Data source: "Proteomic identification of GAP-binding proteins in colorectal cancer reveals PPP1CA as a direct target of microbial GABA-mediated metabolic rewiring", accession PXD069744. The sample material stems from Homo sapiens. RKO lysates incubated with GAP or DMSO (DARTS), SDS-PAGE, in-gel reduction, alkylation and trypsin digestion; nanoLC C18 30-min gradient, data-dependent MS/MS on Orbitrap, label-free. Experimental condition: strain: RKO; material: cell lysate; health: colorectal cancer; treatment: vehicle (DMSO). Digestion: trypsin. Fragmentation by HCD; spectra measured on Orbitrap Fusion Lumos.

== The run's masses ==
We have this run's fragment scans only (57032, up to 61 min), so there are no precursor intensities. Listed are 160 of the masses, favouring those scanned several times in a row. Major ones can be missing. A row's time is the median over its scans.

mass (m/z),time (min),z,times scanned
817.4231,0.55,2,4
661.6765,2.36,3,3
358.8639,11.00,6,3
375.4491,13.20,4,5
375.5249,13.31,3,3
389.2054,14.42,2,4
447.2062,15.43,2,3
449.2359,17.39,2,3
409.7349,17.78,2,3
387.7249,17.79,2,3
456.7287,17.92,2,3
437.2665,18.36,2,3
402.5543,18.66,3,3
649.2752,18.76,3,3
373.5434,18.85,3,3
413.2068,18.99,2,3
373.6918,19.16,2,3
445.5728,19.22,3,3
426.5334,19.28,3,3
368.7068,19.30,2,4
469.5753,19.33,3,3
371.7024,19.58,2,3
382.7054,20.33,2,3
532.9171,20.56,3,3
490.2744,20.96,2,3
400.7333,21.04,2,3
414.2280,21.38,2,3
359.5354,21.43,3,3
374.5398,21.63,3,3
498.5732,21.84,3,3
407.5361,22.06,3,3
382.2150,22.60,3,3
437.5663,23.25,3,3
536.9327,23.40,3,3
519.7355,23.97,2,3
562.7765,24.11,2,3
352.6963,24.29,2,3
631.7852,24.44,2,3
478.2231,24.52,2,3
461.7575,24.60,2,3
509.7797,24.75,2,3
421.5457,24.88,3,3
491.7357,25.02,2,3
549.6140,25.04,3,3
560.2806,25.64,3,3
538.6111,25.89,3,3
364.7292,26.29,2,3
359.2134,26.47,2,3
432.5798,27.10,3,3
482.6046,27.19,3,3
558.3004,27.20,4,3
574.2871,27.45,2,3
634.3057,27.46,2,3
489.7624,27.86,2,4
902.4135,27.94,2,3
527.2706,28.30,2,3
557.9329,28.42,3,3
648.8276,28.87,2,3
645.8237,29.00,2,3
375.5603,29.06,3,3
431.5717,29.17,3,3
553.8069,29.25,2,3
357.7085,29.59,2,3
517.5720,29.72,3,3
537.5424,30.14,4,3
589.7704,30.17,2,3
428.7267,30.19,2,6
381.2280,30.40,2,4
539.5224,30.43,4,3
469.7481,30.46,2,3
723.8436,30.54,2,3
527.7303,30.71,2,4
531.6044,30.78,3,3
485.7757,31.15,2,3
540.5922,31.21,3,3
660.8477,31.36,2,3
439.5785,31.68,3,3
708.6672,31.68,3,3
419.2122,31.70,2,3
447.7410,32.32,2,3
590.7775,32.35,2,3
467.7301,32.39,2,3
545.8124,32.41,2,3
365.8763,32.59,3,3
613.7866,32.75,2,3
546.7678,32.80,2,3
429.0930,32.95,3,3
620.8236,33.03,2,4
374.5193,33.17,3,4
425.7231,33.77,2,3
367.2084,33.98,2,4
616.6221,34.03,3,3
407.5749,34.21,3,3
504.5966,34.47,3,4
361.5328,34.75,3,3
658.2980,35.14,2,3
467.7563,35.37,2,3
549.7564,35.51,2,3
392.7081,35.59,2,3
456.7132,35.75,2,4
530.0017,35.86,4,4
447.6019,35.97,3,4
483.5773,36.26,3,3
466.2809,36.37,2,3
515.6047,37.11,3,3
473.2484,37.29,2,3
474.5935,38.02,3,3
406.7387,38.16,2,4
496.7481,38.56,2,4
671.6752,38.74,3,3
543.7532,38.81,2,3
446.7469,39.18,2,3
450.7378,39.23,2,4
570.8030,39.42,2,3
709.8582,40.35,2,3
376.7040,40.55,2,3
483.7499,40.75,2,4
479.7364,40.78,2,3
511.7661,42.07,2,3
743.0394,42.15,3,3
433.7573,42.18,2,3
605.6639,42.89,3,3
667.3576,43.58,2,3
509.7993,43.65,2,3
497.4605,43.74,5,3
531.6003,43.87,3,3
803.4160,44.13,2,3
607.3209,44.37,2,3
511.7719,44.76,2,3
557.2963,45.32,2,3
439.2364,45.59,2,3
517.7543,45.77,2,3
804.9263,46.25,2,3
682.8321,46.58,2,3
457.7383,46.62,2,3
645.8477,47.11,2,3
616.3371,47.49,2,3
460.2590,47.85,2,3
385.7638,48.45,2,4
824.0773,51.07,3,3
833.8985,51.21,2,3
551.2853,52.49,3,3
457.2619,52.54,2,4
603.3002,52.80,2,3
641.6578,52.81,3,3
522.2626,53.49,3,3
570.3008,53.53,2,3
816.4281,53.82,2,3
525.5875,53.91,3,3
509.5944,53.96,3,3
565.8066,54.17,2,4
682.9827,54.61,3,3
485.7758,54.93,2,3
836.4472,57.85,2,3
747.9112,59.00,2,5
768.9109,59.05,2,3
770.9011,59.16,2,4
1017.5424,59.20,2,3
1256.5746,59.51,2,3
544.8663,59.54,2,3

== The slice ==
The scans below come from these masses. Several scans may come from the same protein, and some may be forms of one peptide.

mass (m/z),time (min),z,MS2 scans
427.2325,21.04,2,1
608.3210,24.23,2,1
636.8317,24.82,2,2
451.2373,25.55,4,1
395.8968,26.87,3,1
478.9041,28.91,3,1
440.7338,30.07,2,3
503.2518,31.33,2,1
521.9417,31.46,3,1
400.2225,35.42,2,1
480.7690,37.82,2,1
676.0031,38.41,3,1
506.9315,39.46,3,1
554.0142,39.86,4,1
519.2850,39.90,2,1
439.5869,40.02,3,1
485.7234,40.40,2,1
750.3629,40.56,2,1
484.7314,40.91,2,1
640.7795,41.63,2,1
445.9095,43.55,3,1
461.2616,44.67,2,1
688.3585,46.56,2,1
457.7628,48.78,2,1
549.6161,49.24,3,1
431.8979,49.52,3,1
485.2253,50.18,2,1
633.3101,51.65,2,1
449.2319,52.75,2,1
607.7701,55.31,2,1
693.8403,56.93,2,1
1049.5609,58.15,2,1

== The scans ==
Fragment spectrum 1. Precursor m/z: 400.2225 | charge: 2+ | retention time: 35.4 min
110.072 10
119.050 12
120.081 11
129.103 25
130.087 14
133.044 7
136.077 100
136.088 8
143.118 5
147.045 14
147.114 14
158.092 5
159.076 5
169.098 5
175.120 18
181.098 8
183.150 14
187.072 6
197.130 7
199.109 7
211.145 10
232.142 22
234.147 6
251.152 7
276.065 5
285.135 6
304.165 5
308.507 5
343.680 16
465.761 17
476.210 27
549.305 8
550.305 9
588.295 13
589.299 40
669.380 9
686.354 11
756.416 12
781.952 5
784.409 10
Plausible peptides:
  LPLEN(+0.98)GR, very strong
Source protein: Glycerol-3-phosphate phosphatase (PGP, A6NDG6)
Peaks accounted for: 589.299: y_5+; 476.210: y_4+; 232.142: y_2+; 175.120: y_1+; 343.680: y_6++; 183.150: a_2+; 686.354: y_6+; 211.145: b_2+; 158.092: y_1-NH3+

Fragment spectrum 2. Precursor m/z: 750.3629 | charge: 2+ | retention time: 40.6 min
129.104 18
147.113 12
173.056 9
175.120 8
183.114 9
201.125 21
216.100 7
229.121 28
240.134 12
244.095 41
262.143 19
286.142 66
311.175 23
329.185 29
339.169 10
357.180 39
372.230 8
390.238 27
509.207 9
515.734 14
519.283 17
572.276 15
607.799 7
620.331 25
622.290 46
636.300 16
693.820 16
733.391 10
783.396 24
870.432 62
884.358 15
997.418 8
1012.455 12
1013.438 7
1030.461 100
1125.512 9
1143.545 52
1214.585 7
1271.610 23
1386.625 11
Plausible peptides:
  LDGALC(+57.02)SYTEKDK, very strong
Source protein: Uridine phosphorylase 1 (UPP1, Q16831)
Peaks accounted for: 1030.461: y_8+; 286.142: b_3+; 870.432: y_7+; 1143.545: y_9+; 244.095: internal-DGA; 357.180: b_4+; 329.185: a_4+; 229.121: b_2+; 390.238: y_3+; 620.331: y_5+; 783.396: y_6+; 1271.610: y_11+; 201.125: a_2+; 262.143: y_2+; 129.104: y_1-H2O+; 519.283: y_4+; 693.820: y_12++; 636.300: y_11++; 572.276: y_9++; 515.734: y_8++; 147.113: y_1+; 1012.455: y_8-H2O+; 1386.625: y_12+; 339.169: b_4-H2O+; 173.056: internal-DG; 372.230: y_3-H2O+; 1214.585: y_10+; 1013.438: y_8-NH3+; 607.799: y_10++

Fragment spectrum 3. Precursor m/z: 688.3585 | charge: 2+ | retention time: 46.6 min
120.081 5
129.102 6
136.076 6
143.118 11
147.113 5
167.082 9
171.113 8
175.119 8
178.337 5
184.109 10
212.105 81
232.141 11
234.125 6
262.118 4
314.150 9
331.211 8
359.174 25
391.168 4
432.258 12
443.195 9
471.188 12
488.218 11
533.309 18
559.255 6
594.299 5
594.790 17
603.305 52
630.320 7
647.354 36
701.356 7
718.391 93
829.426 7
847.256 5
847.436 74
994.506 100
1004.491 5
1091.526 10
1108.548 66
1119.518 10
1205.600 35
Plausible peptides:
  VAPNFEANTTVGR, very strong
Source protein: Peroxiredoxin-6 (PRDX6, P30041)
Peaks accounted for: 994.506: y_9+; 718.391: y_7+; 212.105: internal-PN; 847.436: y_8+; 1108.548: y_10+; 603.305: y_11++; 647.354: y_6+; 1205.600: y_11+; 359.174: internal-PNF; 533.309: y_5+; 594.790: y_11-NH3++; 432.258: y_4+; 232.141: y_2+; 143.118: a_2+; 488.218: internal-PNFE; 184.109: internal-PN-CO; 1091.526: y_10-NH3+; 171.113: b_2+; 175.119: y_1+; 331.211: y_3+; 829.426: y_8-H2O+; 630.320: y_6-NH3+; 559.255: internal-PNFEA; 594.299: y_11-H2O++; 120.081: imm F; 391.168: internal-NFE

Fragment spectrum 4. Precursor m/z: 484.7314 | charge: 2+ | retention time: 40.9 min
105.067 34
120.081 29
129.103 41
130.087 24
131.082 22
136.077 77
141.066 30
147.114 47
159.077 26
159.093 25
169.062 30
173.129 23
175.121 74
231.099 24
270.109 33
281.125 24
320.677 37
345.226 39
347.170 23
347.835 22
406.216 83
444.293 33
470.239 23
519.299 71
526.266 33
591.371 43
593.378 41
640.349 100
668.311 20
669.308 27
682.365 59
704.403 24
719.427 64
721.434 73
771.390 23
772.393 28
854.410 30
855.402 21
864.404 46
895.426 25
Plausible peptides:
  NGDYLC(+57.02)VK, very strong
Source protein: Eukaryotic translation initiation factor 3 subunit B (EIF3B, P55884)
Peaks accounted for: 406.216: y_3+; 136.077: imm Y; 519.299: y_4+; 682.365: y_5+; 147.114: y_1+; 129.103: y_1-H2O+; 854.410: y_7+; 130.087: y_1-NH3+

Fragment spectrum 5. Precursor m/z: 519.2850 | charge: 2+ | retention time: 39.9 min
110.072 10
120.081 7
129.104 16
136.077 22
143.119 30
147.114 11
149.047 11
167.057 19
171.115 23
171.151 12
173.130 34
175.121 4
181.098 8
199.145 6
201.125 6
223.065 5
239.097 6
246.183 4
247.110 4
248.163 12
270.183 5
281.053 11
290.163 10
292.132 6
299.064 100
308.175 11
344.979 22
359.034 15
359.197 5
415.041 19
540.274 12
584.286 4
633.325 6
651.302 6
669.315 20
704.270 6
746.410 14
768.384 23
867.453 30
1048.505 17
Plausible peptides:
  AVVVEYETK, very strong
Source protein: NADPH--cytochrome P450 reductase (POR, P16435)
Peaks accounted for: 143.119: a_2+; 867.453: y_7+; 171.115: b_2+; 768.384: y_6+; 136.077: imm Y; 669.315: y_5+; 129.104: y_1-H2O+; 248.163: y_2+; 540.274: y_4+; 147.114: y_1+; 651.302: y_5-H2O+; 270.183: b_3+; 359.197: y_3-H2O+

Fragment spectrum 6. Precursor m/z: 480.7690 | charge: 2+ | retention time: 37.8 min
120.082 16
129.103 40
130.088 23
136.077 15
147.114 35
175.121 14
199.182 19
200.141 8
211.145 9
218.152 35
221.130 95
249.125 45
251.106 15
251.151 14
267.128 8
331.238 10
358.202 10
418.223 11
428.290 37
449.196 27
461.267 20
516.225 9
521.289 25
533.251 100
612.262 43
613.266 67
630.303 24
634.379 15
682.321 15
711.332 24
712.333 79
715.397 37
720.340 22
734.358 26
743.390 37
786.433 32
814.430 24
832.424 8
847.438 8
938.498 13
Plausible peptides:
  NFRN(+0.98)PLAK, very strong
Source protein: Alpha-enolase (ENO1, P06733)
Peaks accounted for: 533.251: b_4+; 129.103: y_1-H2O+; 715.397: a_6+; 428.290: y_4+; 743.390: b_6+; 147.114: y_1+; 218.152: y_2+; 786.433: a_7+; 814.430: b_7+; 630.303: b_5+; 130.088: y_1-NH3+; 120.082: imm F; 418.223: b_3+; 331.238: y_3+; 516.225: b_4-NH3+; 267.128: b_4++; 200.141: y_2-H2O+

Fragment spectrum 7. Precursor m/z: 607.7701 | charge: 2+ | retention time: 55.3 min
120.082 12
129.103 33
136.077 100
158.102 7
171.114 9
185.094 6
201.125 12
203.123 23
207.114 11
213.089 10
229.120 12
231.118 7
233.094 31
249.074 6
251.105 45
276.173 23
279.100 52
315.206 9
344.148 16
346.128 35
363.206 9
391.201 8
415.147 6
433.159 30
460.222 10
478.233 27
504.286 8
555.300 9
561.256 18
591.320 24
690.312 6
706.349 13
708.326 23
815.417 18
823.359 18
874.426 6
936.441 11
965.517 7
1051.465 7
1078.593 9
Plausible peptides:
  YDLDFKSPDD, very strong
Source protein: Alpha-enolase (ENO1, P06733) (or a close relative)
Peaks accounted for: 136.077: imm Y; 279.100: b_2+; 251.105: a_2+; 346.128: y_3+; 433.159: y_4+; 478.233: internal-DFKS; 708.326: y_6+; 276.173: internal-FK; 823.359: y_7+; 561.256: y_5+; 344.148: internal-DLD; 201.125: internal-DL-CO; 120.082: imm F; 229.120: internal-DL; 936.441: y_8+; 213.089: internal-PD; 363.206: internal-FKS; 391.201: internal-DFK; 504.286: internal-LDFK; 1051.465: y_9+; 690.312: y_6-H2O+; 185.094: internal-SP; 249.074: y_2+; 415.147: y_4-H2O+

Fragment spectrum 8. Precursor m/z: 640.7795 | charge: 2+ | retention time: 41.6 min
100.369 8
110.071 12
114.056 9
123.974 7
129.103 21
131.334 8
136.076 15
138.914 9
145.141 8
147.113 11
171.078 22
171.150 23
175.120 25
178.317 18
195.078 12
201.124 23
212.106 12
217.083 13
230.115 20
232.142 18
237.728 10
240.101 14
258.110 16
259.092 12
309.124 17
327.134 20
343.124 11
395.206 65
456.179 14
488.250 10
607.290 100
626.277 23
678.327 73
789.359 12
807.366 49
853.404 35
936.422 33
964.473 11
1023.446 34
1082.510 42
Plausible peptides:
  (+42.01)-AGSSEEAPDYGR, very strong
Source protein: Phosphoribosyltransferase domain-containing protein 1 (PRTFDC1, Q9NRG1)
Peaks accounted for: 607.290: y_5+; 678.327: y_6+; 395.206: y_3+; 807.366: y_7+; 1023.446: y_9+; 936.422: y_8+; 175.120: y_1+; 171.078: b_2+; 230.115: a_3+; 327.134: b_4-H2O+; 232.142: y_2+; 258.110: b_3+; 136.076: imm Y; 240.101: b_3-H2O+; 456.179: b_5-H2O+; 217.083: internal-SE; 259.092: internal-EE; 789.359: y_7-H2O+; 114.056: b_1+

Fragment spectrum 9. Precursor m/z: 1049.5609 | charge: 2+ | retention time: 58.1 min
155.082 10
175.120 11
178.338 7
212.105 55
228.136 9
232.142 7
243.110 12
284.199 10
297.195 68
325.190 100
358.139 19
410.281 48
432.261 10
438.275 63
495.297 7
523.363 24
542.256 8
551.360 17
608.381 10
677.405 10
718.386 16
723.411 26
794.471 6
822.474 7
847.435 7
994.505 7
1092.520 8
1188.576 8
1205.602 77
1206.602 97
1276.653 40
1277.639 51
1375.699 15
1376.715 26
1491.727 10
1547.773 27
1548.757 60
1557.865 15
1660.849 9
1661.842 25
Compared with scan 3, the neutral mass is about 722.40 Da heavier. Recurring here: that scan's y_1+, y_2+, y_4+, y_7+, y_8+, y_9+ and y_11+.
Plausible peptides:
  PGGLLLGDVAPNFEANTTVGR, very strong
Source protein: Peroxiredoxin-6 (PRDX6, P30041)
Peaks accounted for: 325.190: b_4+; 1206.602: y_11+ iso1; 1205.602: y_11+; 297.195: a_4+; 438.275: b_5+; 212.105: b_3+; 410.281: a_5+; 1276.653: y_12+; 1547.773: y_15+; 723.411: b_8+; 523.363: a_6+; 551.360: b_6+; 718.386: y_7+; 1375.699: y_13+; 175.120: y_1+; 155.082: b_2+; 432.261: y_4+; 608.381: b_7+; 284.199: internal-GLL; 228.136: internal-GGL; 1660.849: y_16+; 1188.576: y_11-NH3+; 847.435: y_8+; 822.474: b_9+; 232.142: y_2+; 994.505: y_9+

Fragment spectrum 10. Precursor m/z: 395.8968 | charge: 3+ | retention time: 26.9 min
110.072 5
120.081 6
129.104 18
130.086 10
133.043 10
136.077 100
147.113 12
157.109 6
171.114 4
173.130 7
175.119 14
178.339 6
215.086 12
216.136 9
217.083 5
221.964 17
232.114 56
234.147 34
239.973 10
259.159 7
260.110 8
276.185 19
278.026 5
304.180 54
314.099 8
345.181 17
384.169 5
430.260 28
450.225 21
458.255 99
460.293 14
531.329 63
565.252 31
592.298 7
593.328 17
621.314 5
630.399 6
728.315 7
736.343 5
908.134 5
Plausible peptides: unidentified

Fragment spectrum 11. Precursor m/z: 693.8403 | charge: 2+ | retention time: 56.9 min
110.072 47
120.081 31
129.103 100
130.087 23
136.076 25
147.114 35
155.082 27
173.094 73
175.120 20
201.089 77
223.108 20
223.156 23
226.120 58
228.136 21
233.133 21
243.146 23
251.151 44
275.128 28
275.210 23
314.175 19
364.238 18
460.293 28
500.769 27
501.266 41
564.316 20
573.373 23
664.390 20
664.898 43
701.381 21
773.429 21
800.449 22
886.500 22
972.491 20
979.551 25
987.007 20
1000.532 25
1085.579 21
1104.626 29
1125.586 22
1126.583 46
Plausible peptides: no confident match

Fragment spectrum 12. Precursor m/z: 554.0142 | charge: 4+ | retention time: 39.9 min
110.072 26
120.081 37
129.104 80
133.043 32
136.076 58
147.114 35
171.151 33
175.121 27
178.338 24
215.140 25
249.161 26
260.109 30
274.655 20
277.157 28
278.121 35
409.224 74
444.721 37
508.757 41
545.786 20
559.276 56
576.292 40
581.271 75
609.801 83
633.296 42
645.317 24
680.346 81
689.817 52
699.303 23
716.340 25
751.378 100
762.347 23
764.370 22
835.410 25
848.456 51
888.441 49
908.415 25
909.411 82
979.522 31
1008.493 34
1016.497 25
Plausible peptides:
  GPNHAVSTAC(+57.02)TTGAHAVGDSFR, very strong
Source protein: 3-oxoacyl-[acyl-carrier-protein] synthase, mitochondrial (OXSM, Q9NWU1)
Peaks accounted for: 751.378: y_7+; 609.801: y_12++; 680.346: y_6+; 581.271: y_5+; 409.224: y_3+; 559.276: y_11++; 689.817: y_13++; 888.441: y_8+; 508.757: y_10++; 576.292: b_6+; 444.721: y_8++; 120.081: imm F; 133.043: imm C(cam); 175.121: y_1+; 110.072: imm H; 1016.497: y_10+; 835.410: b_9+; 645.317: b_7-H2O+; 764.370: b_8+

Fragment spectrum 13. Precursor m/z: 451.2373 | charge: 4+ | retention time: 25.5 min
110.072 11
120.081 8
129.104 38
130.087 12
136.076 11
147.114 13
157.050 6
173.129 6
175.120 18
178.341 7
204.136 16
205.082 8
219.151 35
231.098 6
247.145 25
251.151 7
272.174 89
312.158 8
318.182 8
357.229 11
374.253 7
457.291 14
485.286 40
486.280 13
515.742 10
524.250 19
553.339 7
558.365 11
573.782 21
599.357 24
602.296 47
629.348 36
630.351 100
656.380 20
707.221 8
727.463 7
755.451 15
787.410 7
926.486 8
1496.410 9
Plausible peptides:
  RLSQ(+0.98)IGVENTEENRR, strong
Source protein: Fructose-bisphosphate aldolase C (ALDOC, P09972)
Peaks accounted for: 602.296: y_10++; 599.357: b_5+; 573.782: y_9++; 656.380: b_6+; 524.250: y_8++; 175.120: y_1+; 755.451: b_7+; 357.229: b_3+; 515.742: y_8-NH3++

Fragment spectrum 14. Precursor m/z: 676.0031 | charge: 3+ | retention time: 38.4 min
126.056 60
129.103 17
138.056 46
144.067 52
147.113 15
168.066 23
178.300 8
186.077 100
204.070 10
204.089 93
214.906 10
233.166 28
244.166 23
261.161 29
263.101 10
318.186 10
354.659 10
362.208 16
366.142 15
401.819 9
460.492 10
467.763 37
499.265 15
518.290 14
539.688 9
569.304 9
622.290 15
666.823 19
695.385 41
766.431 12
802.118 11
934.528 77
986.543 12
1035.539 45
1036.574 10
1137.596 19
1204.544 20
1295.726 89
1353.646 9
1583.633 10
Plausible peptides:
  IFTPAAPVHTNK + O-linked sugar of composition HexNAc2Hex2 (+730.264 Da) (site open), strong
Source protein: Putative divalent cation/proton antiporter TMEM165 (TMEM165, Q9HC07)
Peaks accounted for: 186.077: ox HexNAc-H2O; 204.089: ox HexNAc; 1295.726: Y0+; 934.528: b_9+; 144.067: ox HexNAc fragment; 138.056: ox HexNAc fragment; 695.385: y_6+; 467.763: b_9++; 261.161: b_2+; 233.166: a_2+; 168.066: ox HexNAc-2H2O; 129.103: y_1-H2O+; 362.208: b_3+; 147.113: y_1+; 499.265: y_4+; 366.142: ox HexHexNAc; 518.290: b_10++; 766.431: y_7+

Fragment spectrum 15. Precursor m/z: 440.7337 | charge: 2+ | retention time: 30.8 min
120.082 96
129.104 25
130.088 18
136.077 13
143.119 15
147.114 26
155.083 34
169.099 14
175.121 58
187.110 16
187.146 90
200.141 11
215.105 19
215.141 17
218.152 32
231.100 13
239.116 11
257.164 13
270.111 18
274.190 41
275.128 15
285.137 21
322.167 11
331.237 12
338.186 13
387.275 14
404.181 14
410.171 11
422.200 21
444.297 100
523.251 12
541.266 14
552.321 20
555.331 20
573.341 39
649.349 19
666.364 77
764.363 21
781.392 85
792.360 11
Plausible peptides:
  VDNLTYR, very strong
Source protein: Serine/arginine-rich splicing factor 2 (SRSF2, Q01130) (or a close relative)
Peaks accounted for: 781.392: y_6+; 666.364: y_5+; 175.121: y_1+; 764.363: y_6-NH3+; 552.321: y_4+; 215.105: b_2+; 187.110: a_2+; 338.186: y_2+; 136.077: imm Y

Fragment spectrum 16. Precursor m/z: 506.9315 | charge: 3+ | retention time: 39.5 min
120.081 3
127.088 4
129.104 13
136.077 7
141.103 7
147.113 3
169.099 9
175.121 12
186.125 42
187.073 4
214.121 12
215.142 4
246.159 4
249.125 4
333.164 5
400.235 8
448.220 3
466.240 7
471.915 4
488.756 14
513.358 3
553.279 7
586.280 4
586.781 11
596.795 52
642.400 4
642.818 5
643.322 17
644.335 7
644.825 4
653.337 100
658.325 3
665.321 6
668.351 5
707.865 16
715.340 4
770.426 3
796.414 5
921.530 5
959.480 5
Plausible peptides:
  NVLSEYQQ(+0.98)RPQR, moderate
  NVLSEYQ(+0.98)QRPQR, very weak
Positional isomers that this scan does not fully resolve.
Source protein: Uridine phosphorylase 1 (UPP1, Q16831)
Peaks accounted for (top candidate): 653.337: y_10++; 596.795: y_9++; 186.125: a_2+; 488.756: y_7++; 175.121: y_1+; 214.121: b_2+; 400.235: y_3+; 136.077: imm Y; 553.279: y_8++; 644.335: y_10-H2O++; 796.414: y_6-NH3+; 668.351: y_5-NH3+; 959.480: y_7-NH3+; 644.825: y_10-NH3++

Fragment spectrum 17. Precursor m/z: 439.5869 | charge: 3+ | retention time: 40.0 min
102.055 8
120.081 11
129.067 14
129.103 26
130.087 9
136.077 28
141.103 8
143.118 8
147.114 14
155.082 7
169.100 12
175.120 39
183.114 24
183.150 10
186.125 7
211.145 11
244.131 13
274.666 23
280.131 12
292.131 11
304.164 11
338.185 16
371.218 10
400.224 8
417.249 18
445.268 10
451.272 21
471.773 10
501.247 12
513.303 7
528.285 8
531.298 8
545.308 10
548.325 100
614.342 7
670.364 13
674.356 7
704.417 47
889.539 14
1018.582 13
Plausible peptides:
  AGAVEK(+57.02)GVPLYR, strong
Source protein: Alpha-enolase (ENO1, P06733)
Peaks accounted for: 548.325: y_4+; 704.417: y_6+; 175.120: y_1+; 136.077: imm Y; 274.666: y_4++; 451.272: y_3+; 338.185: y_2+; 889.539: y_7+; 129.067: b_2+; 670.364: b_7+; 1018.582: y_8+; 211.145: internal-PL; 445.268: y_7++; 183.150: internal-PL-CO; 531.298: y_4-NH3+; 102.055: imm E

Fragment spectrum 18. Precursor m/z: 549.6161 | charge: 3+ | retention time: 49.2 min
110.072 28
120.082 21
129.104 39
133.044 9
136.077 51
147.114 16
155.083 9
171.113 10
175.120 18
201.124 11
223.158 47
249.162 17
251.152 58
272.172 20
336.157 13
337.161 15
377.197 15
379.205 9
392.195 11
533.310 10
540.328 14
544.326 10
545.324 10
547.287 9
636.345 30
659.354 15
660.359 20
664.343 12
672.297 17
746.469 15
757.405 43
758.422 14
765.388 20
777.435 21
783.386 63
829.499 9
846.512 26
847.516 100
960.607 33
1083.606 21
Plausible peptides:
  YGRPPPDVEGMTSLK, strong
Source protein: Serine/arginine-rich splicing factor 2 (SRSF2, Q01130)
Peaks accounted for: 783.386: b_7+; 136.077: imm Y; 129.104: y_1-H2O+; 636.345: y_6+; 765.388: y_7+; 147.114: y_1+; 377.197: b_3+; 392.195: b_7++

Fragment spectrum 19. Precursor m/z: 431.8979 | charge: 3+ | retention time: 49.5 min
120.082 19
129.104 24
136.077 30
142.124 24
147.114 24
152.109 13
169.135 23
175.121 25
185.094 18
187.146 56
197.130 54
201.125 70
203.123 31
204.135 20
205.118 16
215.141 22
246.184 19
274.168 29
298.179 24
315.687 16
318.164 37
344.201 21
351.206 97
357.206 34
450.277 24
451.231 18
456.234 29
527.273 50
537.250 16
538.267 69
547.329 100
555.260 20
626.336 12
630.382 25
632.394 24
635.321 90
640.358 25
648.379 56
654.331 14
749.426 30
Plausible peptides:
  PPSWSVLAGHSR, strong
Source protein: Talin-1 (TLN1, Q9Y490)
Peaks accounted for: 527.273: y_5+; 456.234: y_4+; 175.121: y_1+; 640.358: y_6+; 555.260: b_5+; 537.250: b_5-H2O+; 654.331: b_6+; 626.336: a_6+

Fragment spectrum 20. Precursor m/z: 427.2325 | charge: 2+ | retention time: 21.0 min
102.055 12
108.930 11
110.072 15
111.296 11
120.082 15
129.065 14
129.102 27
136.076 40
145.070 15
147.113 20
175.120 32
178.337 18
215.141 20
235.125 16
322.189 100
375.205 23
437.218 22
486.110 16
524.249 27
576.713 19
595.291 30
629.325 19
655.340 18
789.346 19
Plausible peptides: none found

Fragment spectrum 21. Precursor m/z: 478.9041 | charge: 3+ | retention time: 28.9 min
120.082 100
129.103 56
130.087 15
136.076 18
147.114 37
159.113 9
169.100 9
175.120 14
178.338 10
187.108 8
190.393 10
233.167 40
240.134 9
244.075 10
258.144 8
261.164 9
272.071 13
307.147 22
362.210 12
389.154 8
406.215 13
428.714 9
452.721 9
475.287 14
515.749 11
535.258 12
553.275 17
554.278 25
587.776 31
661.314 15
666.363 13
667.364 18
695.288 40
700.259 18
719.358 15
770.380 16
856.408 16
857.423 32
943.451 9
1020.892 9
Plausible peptides:
  IFSGSSHQ(+0.98)DLSQK, strong
Source protein: Ribose-phosphate pyrophosphokinase 1 (PRPS1, P60891) (or a close relative)
Peaks accounted for: 120.082: imm F; 129.103: y_1-H2O+; 233.167: a_2+; 147.114: y_1+; 587.776: y_11++; 856.408: y_7+; 719.358: y_6+; 661.314: y_12++; 130.087: y_1-NH3+; 475.287: y_4+; 362.210: y_3+; 535.258: y_10-H2O++; 515.749: y_9++; 261.164: b_2+; 943.451: y_8+; 428.714: y_7++; 258.144: y_2-NH3+

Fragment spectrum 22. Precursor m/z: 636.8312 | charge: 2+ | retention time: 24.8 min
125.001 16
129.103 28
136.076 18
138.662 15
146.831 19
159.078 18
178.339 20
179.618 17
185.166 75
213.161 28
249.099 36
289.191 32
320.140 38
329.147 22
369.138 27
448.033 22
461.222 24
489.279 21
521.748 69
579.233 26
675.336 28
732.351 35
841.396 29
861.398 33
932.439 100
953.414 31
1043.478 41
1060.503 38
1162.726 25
Plausible peptides:
  IVQAEGE(+57.02)AEAAK, weak
  IVQAE(+57.02)GEAEAAK, very weak
  IVQAEGEAE(+57.02)AAK, very weak
Positional isomers that this scan does not fully resolve.
Source protein: Prohibitin-2 (PHB2, Q99623), if the peptide is right
Peaks accounted for (top candidate): 932.439: y_9+; 185.166: a_2+; 521.748: y_10-H2O++; 1043.478: y_10-NH3+; 1060.503: y_10+; 732.351: y_7+; 861.398: y_8+; 289.191: y_3+; 129.103: y_1-H2O+; 675.336: y_6+; 213.161: b_2+; 329.147: internal-QAE; 489.279: y_5+

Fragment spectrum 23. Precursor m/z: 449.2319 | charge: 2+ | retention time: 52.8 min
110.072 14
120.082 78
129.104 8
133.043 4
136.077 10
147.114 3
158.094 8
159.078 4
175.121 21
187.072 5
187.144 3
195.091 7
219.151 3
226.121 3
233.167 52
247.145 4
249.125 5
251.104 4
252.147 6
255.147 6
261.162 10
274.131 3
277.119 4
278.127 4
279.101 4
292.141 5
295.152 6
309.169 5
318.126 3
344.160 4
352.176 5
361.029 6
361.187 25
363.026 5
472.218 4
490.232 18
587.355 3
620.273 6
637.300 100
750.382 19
Plausible peptides:
  FLFEGQ(+0.98)R, strong
Source protein: Small ubiquitin-related modifier 1 (SUMO1, P63165) (or a close relative)
Peaks accounted for: 637.300: y_5+; 120.082: imm F; 233.167: a_2+; 361.187: y_3+; 175.121: y_1+; 750.382: y_6+; 490.232: y_4+; 261.162: b_2+; 158.094: y_1-NH3+; 620.273: y_5-NH3+; 187.072: internal-EG; 249.125: internal-FE-CO; 344.160: y_3-NH3+; 159.078: internal-EG-CO; 277.119: internal-FE; 472.218: y_4-H2O+

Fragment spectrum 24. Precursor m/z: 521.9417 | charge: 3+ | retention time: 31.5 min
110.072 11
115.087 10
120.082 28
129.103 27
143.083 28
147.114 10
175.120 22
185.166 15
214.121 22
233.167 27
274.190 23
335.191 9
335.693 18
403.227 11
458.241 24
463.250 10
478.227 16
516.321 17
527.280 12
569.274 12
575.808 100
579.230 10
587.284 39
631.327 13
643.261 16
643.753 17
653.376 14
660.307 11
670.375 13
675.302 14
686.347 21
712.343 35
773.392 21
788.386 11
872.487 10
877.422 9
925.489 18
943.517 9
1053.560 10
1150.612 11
Plausible peptides:
  AAAAEPGAGSQHLEVR, very strong
Source protein: DNA replication licensing factor MCM6 (MCM6, Q14566)
Peaks accounted for: 575.808: y_11++; 143.083: b_2+; 274.190: y_2+; 214.121: b_3+; 175.120: y_1+; 686.347: b_15-H2O++; 925.489: y_8+; 516.321: y_4+; 653.376: y_5+; 631.327: y_12-H2O++; 527.280: y_10++; 1150.612: y_11+; 110.072: imm H; 115.087: a_2+; 463.250: y_8++; 1053.560: y_10+

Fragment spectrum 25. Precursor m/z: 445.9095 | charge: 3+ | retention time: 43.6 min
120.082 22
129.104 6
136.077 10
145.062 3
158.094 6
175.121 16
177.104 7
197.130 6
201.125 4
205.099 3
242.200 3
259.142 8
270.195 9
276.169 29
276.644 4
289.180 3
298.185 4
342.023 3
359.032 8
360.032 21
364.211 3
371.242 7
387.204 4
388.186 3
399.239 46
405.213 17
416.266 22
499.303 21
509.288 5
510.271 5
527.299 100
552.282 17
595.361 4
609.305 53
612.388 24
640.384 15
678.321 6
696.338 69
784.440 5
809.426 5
Plausible peptides:
  (+57.02)-RLAELSDYRR, very weak
  RLAE(+57.02)LSDYRR, very weak
Positional isomers that this scan does not fully resolve.
Source protein: RNA-binding protein 14 (RBM14, Q96PK6), if the peptide is right
Peaks accounted for (top candidate): 527.299: b_4+; 696.338: y_5+; 609.305: y_4+; 612.388: a_5+; 499.303: a_4+; 405.213: y_6++; 175.121: y_1+; 640.384: b_5+; 136.077: imm Y; 678.321: y_5-H2O+; 158.094: y_1-NH3+; 509.288: b_4-H2O+; 510.271: b_4-NH3+; 809.426: y_6+; 201.125: internal-LS; 364.211: b_6++

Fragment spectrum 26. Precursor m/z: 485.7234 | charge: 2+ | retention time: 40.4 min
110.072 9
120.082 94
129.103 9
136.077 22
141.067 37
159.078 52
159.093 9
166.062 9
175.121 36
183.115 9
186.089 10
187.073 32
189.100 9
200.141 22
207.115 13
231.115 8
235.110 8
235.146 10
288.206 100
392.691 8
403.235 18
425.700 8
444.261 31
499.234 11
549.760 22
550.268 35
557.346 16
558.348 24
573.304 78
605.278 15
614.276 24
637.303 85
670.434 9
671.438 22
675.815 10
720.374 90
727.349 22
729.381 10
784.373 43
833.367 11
Plausible peptides:
  GEFSM(+15.99)DLR, very strong
Source protein: Profilin-1 (PFN1, P07737)
Peaks accounted for: 288.206: y_2+; 120.082: imm F; 720.374: y_6-CH4SO+; 637.303: y_5+; 573.304: y_5-CH4SO+; 159.078: a_2+; 784.373: y_6+; 175.121: y_1+; 550.268: y_4+; 187.073: b_2+; 403.235: y_3+; 207.115: internal-FS-CO; 235.110: internal-FS; 392.691: y_6++

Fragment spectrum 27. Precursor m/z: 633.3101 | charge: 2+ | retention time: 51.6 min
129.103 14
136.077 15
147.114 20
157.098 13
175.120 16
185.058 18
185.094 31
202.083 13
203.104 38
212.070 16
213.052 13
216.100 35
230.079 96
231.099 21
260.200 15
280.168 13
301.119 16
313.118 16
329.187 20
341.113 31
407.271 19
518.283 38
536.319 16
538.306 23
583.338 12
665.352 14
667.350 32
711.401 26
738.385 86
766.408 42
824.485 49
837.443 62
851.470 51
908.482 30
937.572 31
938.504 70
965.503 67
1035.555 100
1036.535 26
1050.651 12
Plausible peptides:
  DNAGAATEEFIK, very strong
Source protein: Fructose-bisphosphate aldolase C (ALDOC, P09972)
Peaks accounted for: 230.079: b_2+; 965.503: y_9+; 837.443: y_7+; 766.408: y_6+; 341.113: b_4-NH3+; 908.482: y_8+; 1036.535: y_10+; 147.114: y_1+; 407.271: y_3+; 301.119: b_3+; 212.070: b_2-H2O+; 536.319: y_4+; 260.200: y_2+; 665.352: y_5+; 129.103: y_1-H2O+; 202.083: a_2+; 213.052: b_2-NH3+
Another precursor seems to contribute: TEPSIAEYTVR, charge 2, m/z 633.33; its peaks: 175.120: y_1+; 231.099: b_2+; 538.306: y_4+; 667.350: y_5+; 738.385: y_6+; 851.470: y_7+; 938.504: y_8+; 1035.555: y_9+

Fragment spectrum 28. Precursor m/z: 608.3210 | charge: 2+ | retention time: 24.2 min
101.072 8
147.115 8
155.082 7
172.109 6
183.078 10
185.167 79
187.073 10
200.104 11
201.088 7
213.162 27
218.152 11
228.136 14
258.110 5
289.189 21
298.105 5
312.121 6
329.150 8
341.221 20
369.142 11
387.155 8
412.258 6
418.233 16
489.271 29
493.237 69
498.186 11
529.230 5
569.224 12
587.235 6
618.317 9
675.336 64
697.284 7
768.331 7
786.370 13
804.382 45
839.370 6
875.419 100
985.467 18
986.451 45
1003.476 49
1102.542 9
Plausible peptides:
  IVQAEGEAEAAK, very strong
Source protein: Prohibitin-2 (PHB2, Q99623)
Peaks accounted for: 875.419: y_9+; 185.167: a_2+; 493.237: y_10-H2O++; 675.336: y_7+; 1003.476: y_10+; 804.382: y_8+; 986.451: y_10-NH3+; 489.271: y_5+; 213.162: b_2+; 289.189: y_3+; 341.221: b_3+; 985.467: y_10-H2O+; 418.233: y_4+; 228.136: internal-VQ; 786.370: y_8-H2O+; 200.104: internal-QA; 218.152: y_2+; 187.073: internal-EG; 183.078: internal-AE-H2O; 1102.542: y_11+; 618.317: y_6+; 101.072: imm Q; 329.150: internal-QAE; 387.155: internal-AEGE; 147.115: y_1+; 201.088: internal-AE; 172.109: internal-QA-CO; 412.258: b_4+; 258.110: internal-AEG

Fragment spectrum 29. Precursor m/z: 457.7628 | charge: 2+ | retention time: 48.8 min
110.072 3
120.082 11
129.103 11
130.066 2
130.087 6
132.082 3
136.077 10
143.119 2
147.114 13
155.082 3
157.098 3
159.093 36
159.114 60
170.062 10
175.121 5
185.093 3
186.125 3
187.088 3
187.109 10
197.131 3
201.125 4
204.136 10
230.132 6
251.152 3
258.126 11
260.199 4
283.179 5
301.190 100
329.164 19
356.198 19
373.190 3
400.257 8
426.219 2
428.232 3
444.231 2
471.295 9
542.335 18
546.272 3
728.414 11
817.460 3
Plausible peptides:
  SVWAAVPGK, very strong
Source protein: Profilin-1 (PFN1, P07737)
Peaks accounted for: 301.190: y_3+; 159.114: a_2+; 159.093: imm W; 356.198: y_7-NH3++; 329.164: internal-WAA; 542.335: y_6+; 147.114: y_1+; 129.103: y_1-H2O+; 728.414: y_7+; 258.126: internal-WA; 187.109: b_2+; 204.136: y_2+; 471.295: y_5+; 400.257: y_4+; 130.087: y_1-NH3+; 230.132: internal-WA-CO; 283.179: y_3-H2O+; 373.190: b_3+; 428.232: internal-VWAA; 186.125: y_2-H2O+; 155.082: internal-PG; 197.131: internal-VP; 444.231: b_4+; 426.219: b_4-H2O+

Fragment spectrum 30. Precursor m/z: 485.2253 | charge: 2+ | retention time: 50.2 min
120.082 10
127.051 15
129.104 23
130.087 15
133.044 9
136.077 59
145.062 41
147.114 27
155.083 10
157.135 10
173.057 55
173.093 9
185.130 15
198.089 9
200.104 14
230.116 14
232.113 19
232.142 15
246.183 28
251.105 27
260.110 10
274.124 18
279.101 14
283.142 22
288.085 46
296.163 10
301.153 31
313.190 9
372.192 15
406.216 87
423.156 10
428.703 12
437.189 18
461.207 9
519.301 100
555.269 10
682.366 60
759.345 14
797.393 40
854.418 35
Compared with scan 4, this peptide measures about 0.99 Da heavier. The peaks in common include scan 4's y_1+, y_3+, y_4+, y_5+ and y_7+.
Plausible peptides:
  N(+0.98)GDYLC(+57.02)VK, very strong
Source protein: Eukaryotic translation initiation factor 3 subunit B (EIF3B, P55884)
Peaks accounted for: 519.301: y_4+; 406.216: y_3+; 682.366: y_5+; 136.077: imm Y; 173.057: b_2+; 288.085: b_3+; 145.062: a_2+; 797.393: y_6+; 854.418: y_7+; 246.183: y_2+; 251.105: internal-DY-CO; 147.114: y_1+; 129.104: y_1-H2O+; 232.113: internal-C(+57.02)V-CO; 274.124: internal-LC(+57.02); 437.189: internal-YLC(+57.02); 130.087: y_1-NH3+; 279.101: internal-DY; 260.110: internal-C(+57.02)V; 133.044: imm C(cam)

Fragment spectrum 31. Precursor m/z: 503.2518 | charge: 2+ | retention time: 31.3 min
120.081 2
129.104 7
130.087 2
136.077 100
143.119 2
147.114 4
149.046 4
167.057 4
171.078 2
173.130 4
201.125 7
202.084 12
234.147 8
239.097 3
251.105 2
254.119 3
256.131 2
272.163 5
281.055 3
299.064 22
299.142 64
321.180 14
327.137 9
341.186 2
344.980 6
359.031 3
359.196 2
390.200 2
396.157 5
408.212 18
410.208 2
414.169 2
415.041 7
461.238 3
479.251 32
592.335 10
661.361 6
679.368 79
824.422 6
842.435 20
Plausible peptides:
  YYSIASSSK, very strong
Source protein: NADPH--cytochrome P450 reductase (POR, P16435)
Peaks accounted for: 136.077: imm Y; 679.368: y_7+; 299.142: a_2+; 479.251: y_5+; 842.435: y_8+; 408.212: y_4+; 321.180: y_3+; 592.335: y_6+; 327.137: b_2+; 234.147: y_2+; 201.125: internal-SI; 129.104: y_1-H2O+; 661.361: y_7-H2O+; 824.422: y_8-H2O+; 396.157: b_3-H2O+; 272.163: internal-SIA; 173.130: internal-SI-CO; 147.114: y_1+; 461.238: y_5-H2O+; 414.169: b_3+; 130.087: y_1-NH3+; 390.200: y_4-H2O+; 359.196: internal-SIAS; 251.105: internal-YS

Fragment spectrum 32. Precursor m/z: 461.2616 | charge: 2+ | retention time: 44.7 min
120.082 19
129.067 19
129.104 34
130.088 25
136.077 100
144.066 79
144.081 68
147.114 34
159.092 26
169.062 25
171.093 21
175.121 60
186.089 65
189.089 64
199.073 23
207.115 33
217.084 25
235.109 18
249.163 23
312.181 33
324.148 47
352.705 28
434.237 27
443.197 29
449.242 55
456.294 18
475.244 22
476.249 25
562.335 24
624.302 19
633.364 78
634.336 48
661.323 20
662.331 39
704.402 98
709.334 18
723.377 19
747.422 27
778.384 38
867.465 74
Plausible peptides: unassigned

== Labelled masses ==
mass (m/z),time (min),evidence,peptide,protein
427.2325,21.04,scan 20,unknown,-
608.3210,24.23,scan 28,IVQAEGEAEAAK,PHB2
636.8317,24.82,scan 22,IVQAEGE(+57.02)AEAAK (only a guess),"PHB2, if the peptide is right"
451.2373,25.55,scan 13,RLSQ(+0.98)IGVENTEENRR,ALDOC
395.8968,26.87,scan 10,unknown,-
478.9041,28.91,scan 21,IFSGSSHQ(+0.98)DLSQK,PRPS1 (or a close relative)
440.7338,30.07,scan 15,VDNLTYR,SRSF2 (or a close relative)
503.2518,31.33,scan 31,YYSIASSSK,POR
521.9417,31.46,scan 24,AAAAEPGAGSQHLEVR,MCM6
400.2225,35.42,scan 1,LPLEN(+0.98)GR,PGP
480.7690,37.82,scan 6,NFRN(+0.98)PLAK,ENO1
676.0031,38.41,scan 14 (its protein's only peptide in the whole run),IFTPAAPVHTNK with O-linked sugar of composition HexNAc2Hex2 (+730.264 Da); the site is not settled,TMEM165 (rests on one peptide)
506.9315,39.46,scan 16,NVLSEYQQ(+0.98)RPQR (site uncertain),UPP1
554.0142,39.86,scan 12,GPNHAVSTAC(+57.02)TTGAHAVGDSFR,OXSM
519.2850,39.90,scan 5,AVVVEYETK,POR
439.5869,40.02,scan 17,AGAVEK(+57.02)GVPLYR,ENO1
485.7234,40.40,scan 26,GEFSM(+15.99)DLR,PFN1
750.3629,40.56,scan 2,LDGALC(+57.02)SYTEKDK,UPP1
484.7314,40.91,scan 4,NGDYLC(+57.02)VK,EIF3B
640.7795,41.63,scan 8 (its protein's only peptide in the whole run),(+42.01)-AGSSEEAPDYGR,PRTFDC1 (rests on one peptide)
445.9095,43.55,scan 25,(+57.02)-RLAELSDYRR (only a guess),"RBM14, if the peptide is right"
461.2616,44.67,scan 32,unknown,-
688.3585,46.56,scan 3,VAPNFEANTTVGR,PRDX6
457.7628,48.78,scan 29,SVWAAVPGK,PFN1
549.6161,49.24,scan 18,YGRPPPDVEGMTSLK,SRSF2
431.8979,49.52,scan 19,PPSWSVLAGHSR,TLN1
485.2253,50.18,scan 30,N(+0.98)GDYLC(+57.02)VK,EIF3B
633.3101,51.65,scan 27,DNAGAATEEFIK,ALDOC
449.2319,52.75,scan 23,FLFEGQ(+0.98)R,SUMO1 (or a close relative)
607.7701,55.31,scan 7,YDLDFKSPDD,ENO1 (or a close relative)
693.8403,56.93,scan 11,unknown,-
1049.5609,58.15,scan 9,PGGLLLGDVAPNFEANTTVGR,PRDX6

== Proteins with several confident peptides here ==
- Scans 2 and 16: 2 peptides of Uridine phosphorylase 1 (UPP1, Q16831). These scans cover residues 220-232 and 286-297 of its 310 residues.
- Scans 3 and 9: 2 peptides of Peroxiredoxin-6 (PRDX6, P30041). These scans cover residues 2-22 of its 224 residues.
- Scans 5 and 31: 2 peptides of NADPH--cytochrome P450 reductase (POR, P16435). These scans cover residues 455-463 and 473-481 of its 677 residues.
- Scans 6, 7 and 17: 3 peptides of Alpha-enolase (ENO1, P06733). These scans cover residues 121-132, 257-266 and 427-434 of its 434 residues. 1 of the peptides could also come from a close relative.
- Scans 13 and 27: 2 peptides of Fructose-bisphosphate aldolase C (ALDOC, P09972). These scans cover residues 43-57 and 319-330 of its 364 residues.
- Scans 15 and 18: 2 peptides of Serine/arginine-rich splicing factor 2 (SRSF2, Q01130). These scans cover residues 3-24 of its 221 residues. 1 of the peptides could also come from a close relative.
- Scans 26 and 29: 2 peptides of Profilin-1 (PFN1, P07737). These scans cover residues 30-38 and 82-89 of its 140 residues.